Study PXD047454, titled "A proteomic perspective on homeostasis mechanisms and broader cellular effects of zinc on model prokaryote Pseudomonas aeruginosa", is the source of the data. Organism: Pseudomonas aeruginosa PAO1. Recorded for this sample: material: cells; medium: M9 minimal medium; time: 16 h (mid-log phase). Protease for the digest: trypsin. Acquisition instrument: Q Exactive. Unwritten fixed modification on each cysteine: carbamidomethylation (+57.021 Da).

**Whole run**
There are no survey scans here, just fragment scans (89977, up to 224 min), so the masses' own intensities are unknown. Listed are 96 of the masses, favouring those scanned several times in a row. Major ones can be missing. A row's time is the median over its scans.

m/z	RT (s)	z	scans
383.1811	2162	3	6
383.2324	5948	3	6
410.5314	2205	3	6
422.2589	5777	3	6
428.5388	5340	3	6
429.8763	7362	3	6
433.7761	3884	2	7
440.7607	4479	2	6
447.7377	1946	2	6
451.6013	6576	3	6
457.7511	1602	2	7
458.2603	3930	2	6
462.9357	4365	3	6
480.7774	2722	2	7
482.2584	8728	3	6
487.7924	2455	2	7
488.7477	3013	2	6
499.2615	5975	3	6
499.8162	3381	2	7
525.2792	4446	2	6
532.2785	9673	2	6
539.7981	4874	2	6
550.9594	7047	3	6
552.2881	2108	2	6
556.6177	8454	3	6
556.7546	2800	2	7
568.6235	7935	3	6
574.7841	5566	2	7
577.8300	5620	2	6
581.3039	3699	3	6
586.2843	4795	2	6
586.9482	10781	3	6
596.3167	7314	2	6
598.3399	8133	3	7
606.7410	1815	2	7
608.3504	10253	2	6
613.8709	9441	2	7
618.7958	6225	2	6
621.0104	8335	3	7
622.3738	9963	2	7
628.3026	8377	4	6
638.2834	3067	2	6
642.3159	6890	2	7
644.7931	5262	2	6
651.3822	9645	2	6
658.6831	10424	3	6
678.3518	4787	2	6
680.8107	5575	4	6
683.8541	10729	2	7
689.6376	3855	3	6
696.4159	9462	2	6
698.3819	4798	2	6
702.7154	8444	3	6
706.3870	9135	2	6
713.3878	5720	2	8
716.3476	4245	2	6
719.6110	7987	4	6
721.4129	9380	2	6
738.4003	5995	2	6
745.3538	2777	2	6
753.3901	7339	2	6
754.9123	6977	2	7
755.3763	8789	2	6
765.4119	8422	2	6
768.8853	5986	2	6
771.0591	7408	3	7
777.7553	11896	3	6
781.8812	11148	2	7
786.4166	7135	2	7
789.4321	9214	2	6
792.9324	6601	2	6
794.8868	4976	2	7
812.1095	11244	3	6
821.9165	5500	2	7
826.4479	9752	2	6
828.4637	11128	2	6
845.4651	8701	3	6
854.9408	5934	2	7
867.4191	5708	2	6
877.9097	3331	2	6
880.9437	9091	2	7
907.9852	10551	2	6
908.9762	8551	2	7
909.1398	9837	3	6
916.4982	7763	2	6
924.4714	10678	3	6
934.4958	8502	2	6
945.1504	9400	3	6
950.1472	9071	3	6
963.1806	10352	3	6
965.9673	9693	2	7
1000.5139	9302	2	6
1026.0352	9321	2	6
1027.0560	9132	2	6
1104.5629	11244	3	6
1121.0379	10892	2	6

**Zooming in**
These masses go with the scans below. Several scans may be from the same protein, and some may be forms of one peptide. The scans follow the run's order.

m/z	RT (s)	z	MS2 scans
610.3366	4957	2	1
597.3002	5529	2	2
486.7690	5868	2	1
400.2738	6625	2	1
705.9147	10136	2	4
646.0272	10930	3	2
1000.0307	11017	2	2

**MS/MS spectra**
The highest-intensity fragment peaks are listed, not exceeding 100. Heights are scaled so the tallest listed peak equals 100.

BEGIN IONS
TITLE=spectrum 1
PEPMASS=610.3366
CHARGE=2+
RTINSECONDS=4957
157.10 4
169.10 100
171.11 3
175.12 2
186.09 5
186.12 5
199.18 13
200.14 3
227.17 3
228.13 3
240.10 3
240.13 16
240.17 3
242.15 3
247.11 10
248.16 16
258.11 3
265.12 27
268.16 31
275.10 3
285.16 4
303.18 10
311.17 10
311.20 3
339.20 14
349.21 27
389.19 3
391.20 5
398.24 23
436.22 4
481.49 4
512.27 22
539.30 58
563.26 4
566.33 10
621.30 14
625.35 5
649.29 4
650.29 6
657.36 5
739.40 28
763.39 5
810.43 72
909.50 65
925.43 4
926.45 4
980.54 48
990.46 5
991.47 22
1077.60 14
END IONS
Top candidate: AAPAVANLYTTK
Probability correct: 99%
Other possibilities: none found
Source protein: AlgW protein (algW, Q9HVX1)
Annotated peaks: y2+ = 248.16, y3+ = 349.21, y4+ = 512.27, y5+ = 625.35, y6+ = 739.40, y7+ = 810.43, y8+ = 909.50, y9+ = 980.54, y10+ = 1077.60, y10++ = 539.30, b3+ = 240.13, b4+ = 311.17, internal AP = 169.10, internal AV = 171.11, internal AN = 186.09, internal NL-CO = 200.14, internal NL = 228.13, internal AVA = 242.15, internal YT-H2O = 247.11, internal YT = 265.12, internal PAV = 268.16, internal VAN = 285.16, internal APAV = 339.20, internal NLY = 391.20, internal VANL = 398.24, internal PAVANL = 566.33

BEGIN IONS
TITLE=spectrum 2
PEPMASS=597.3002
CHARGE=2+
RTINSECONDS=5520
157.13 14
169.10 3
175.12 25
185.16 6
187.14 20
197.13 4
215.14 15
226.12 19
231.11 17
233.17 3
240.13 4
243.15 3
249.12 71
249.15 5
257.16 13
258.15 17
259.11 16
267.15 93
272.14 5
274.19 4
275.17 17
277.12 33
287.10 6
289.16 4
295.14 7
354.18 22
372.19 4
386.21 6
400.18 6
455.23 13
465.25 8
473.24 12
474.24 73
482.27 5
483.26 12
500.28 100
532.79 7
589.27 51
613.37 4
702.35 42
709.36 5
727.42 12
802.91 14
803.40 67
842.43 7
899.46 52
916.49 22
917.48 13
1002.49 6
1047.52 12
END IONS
Top candidate: FFGDNLPQQK
Probability correct: 99%
Other possibilities: none found
Source protein: AlgW protein (algW, Q9HVX1)
Annotated peaks: y2+ = 275.17, y4+ = 500.28, y5+ = 613.37, y6+ = 727.42, y7+ = 842.43, y8+ = 899.46, b2+ = 295.14, y2-H2O+ = 257.16, y2-NH3+ = 258.15, y3-NH3+ = 386.21, y4-H2O+ = 482.27, y4-NH3+ = 483.26, a2+ = 267.15, internal GDN = 287.10, internal PQQ = 354.18, internal GDNL = 400.18

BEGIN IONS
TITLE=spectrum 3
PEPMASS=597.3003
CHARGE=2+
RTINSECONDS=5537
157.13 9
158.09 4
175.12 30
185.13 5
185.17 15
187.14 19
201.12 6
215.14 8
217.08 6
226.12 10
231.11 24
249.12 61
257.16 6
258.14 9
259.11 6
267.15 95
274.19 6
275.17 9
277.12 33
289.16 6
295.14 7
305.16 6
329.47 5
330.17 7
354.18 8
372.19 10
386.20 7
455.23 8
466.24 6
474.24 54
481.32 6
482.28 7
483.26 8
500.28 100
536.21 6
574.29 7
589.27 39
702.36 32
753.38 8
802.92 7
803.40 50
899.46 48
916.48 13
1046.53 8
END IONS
The same precursor as scan 2 and at about the same time. The peaks in common include that scan's b2+, y2+, y4+ and y8+.
Top candidate: FFGDNLPQQK
Probability correct: 90%
Other possibilities: none found
Source protein: AlgW protein (algW, Q9HVX1)
Annotated peaks: y2+ = 275.17, y4+ = 500.28, y8+ = 899.46, y9+ = 1046.53, b2+ = 295.14, y2-H2O+ = 257.16, y2-NH3+ = 258.14, y3-NH3+ = 386.20, y4-H2O+ = 482.28, y4-NH3+ = 483.26, a2+ = 267.15, internal PQQ = 354.18
Probably mixed in: EFITIDGQNR, 2+, precursor 596.80. Ions: y1+ = 175.12, b2+ = 277.12, y2+ = 289.16, y4+ = 474.24, y5+ = 589.27, y6+ = 702.36, y7+ = 803.40

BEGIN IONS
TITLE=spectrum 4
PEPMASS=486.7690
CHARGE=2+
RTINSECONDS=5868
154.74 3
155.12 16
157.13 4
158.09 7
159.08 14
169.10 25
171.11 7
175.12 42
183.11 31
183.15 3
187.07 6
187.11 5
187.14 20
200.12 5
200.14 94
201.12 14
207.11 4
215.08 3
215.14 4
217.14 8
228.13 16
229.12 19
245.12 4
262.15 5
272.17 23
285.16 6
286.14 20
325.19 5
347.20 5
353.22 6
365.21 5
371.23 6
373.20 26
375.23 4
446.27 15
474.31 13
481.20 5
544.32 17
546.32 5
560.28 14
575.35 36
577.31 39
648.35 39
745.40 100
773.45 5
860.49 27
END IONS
Top candidate: NLPAMTLGR
Probability correct: 99%
Other possibilities: none found
Source protein: AlgW protein (algW, Q9HVX1)
Annotated peaks: y1+ = 175.12, y4+ = 446.27, y5+ = 577.31, y6+ = 648.35, y7+ = 745.40, y7++ = 373.20, b2+ = 228.13, b3+ = 325.19, y1-NH3+ = 158.09, y5-NH3+ = 560.28, a2+ = 200.14, internal PA = 169.10, internal LG = 171.11, internal TL-CO = 187.14, internal TL = 215.14

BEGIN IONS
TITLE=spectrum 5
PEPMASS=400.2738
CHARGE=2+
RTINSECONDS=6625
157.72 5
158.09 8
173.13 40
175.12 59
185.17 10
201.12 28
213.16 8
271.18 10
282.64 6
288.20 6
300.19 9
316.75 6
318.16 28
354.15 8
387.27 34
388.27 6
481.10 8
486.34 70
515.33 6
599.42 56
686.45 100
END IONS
Top candidate: ISIVVLR
Probability correct: 99%
Other possibilities: none found
Source protein: AlgW protein (algW, Q9HVX1)
Annotated peaks: y1+ = 175.12, y2+ = 288.20, y3+ = 387.27, y4+ = 486.34, y5+ = 599.42, y6+ = 686.45, b2+ = 201.12, y1-NH3+ = 158.09, y2-NH3+ = 271.18, a2+ = 173.13, internal IV-CO = 185.17, internal IV = 213.16, internal SIV = 300.19

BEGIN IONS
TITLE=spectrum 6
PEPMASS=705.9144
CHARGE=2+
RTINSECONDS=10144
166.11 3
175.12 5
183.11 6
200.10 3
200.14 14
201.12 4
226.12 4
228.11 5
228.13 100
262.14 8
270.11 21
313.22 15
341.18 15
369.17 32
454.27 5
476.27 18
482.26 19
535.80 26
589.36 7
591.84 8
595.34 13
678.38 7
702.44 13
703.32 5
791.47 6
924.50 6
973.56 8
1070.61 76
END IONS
Top candidate: GGLLPGDVILTIDK
Probability correct: 99%
Other possibilities: none found
Source protein: AlgW protein (algW, Q9HVX1)
Annotated peaks: y2+ = 262.14, y4+ = 476.27, y5+ = 589.36, y6+ = 702.44, y9+ = 973.56, y10+ = 1070.61, y10++ = 535.80, b3+ = 228.13, a3+ = 200.14, internal PGD = 270.11, internal PGDV = 369.17, internal PGDVI = 482.26, internal PGDVIL = 595.34

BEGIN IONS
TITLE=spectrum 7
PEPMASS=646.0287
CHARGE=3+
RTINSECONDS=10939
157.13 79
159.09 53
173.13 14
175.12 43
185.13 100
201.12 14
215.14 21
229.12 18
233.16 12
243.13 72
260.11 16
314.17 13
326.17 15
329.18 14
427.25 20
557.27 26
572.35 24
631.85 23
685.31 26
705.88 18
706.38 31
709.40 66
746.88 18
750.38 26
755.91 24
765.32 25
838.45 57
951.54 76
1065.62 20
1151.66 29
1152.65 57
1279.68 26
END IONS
Top candidate: LALEVMQSIIEHGQVIR
Probability correct: 99%
Other possibilities: none found
Source protein: AlgW protein (algW, Q9HVX1)
Annotated peaks: y1+ = 175.12, y5+ = 572.35, y6+ = 709.40, y7+ = 838.45, y8+ = 951.54, y10+ = 1151.66, y12++ = 705.88, b2+ = 185.13, b4+ = 427.25, y11-NH3++ = 631.85, a2+ = 157.13, internal SI-CO = 173.13, internal SI = 201.12, internal LE-CO = 215.14, internal EV = 229.12, internal LE = 243.13, internal MQ = 260.11, internal ALE = 314.17, internal QSI = 329.18

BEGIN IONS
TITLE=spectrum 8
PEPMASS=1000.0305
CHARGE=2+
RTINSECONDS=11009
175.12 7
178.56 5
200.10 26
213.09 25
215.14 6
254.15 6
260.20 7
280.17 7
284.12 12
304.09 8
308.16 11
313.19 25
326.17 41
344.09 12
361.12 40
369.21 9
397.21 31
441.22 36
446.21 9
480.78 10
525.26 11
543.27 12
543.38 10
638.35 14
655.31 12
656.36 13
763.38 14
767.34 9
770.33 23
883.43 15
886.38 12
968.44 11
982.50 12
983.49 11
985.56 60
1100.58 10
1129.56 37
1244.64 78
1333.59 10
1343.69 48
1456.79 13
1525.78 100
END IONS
Top candidate: ETIAQLVGSDPETDLAVLK
Probability correct: 90%
Other possibilities: none found
Source protein: AlgW protein (algW, Q9HVX1)
Annotated peaks: y2+ = 260.20, y5+ = 543.38, y9+ = 985.56, y10+ = 1100.58, y12+ = 1244.64, y13+ = 1343.69, y14+ = 1456.79, b5+ = 543.27, b6+ = 656.36, b2-H2O+ = 213.09, b3-H2O+ = 326.17, b4-H2O+ = 397.21, b5-H2O+ = 525.26, b6-H2O+ = 638.35, internal AQ = 200.10, internal TI = 215.14, internal IAQ = 313.19
Probably mixed in: DMGGLPDALFVIDVDHER, 2+, precursor 999.98. Ions: y1+ = 175.12, b3+ = 304.09, b4+ = 361.12, y3+ = 441.22, y5+ = 655.31, y6+ = 770.33, y9+ = 1129.56

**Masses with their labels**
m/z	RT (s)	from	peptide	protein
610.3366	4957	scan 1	AAPAVANLYTTK	algW
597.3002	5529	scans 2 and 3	FFGDNLPQQK	algW
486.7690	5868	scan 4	NLPAMTLGR	algW
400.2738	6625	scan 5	ISIVVLR	algW
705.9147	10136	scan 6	GGLLPGDVILTIDK	algW
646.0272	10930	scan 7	LALEVMQSIIEHGQVIR	algW
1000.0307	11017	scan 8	ETIAQLVGSDPETDLAVLK	algW

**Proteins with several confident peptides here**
- Scans 1, 2, 3, 4, 5, 6, 7 and 8: 7 peptides of AlgW protein (algW, Q9HVX1). These scans cover residues 62-73, 91-100, 140-158, 163-171, 263-279, 319-332 and 354-360 of its 389 residues.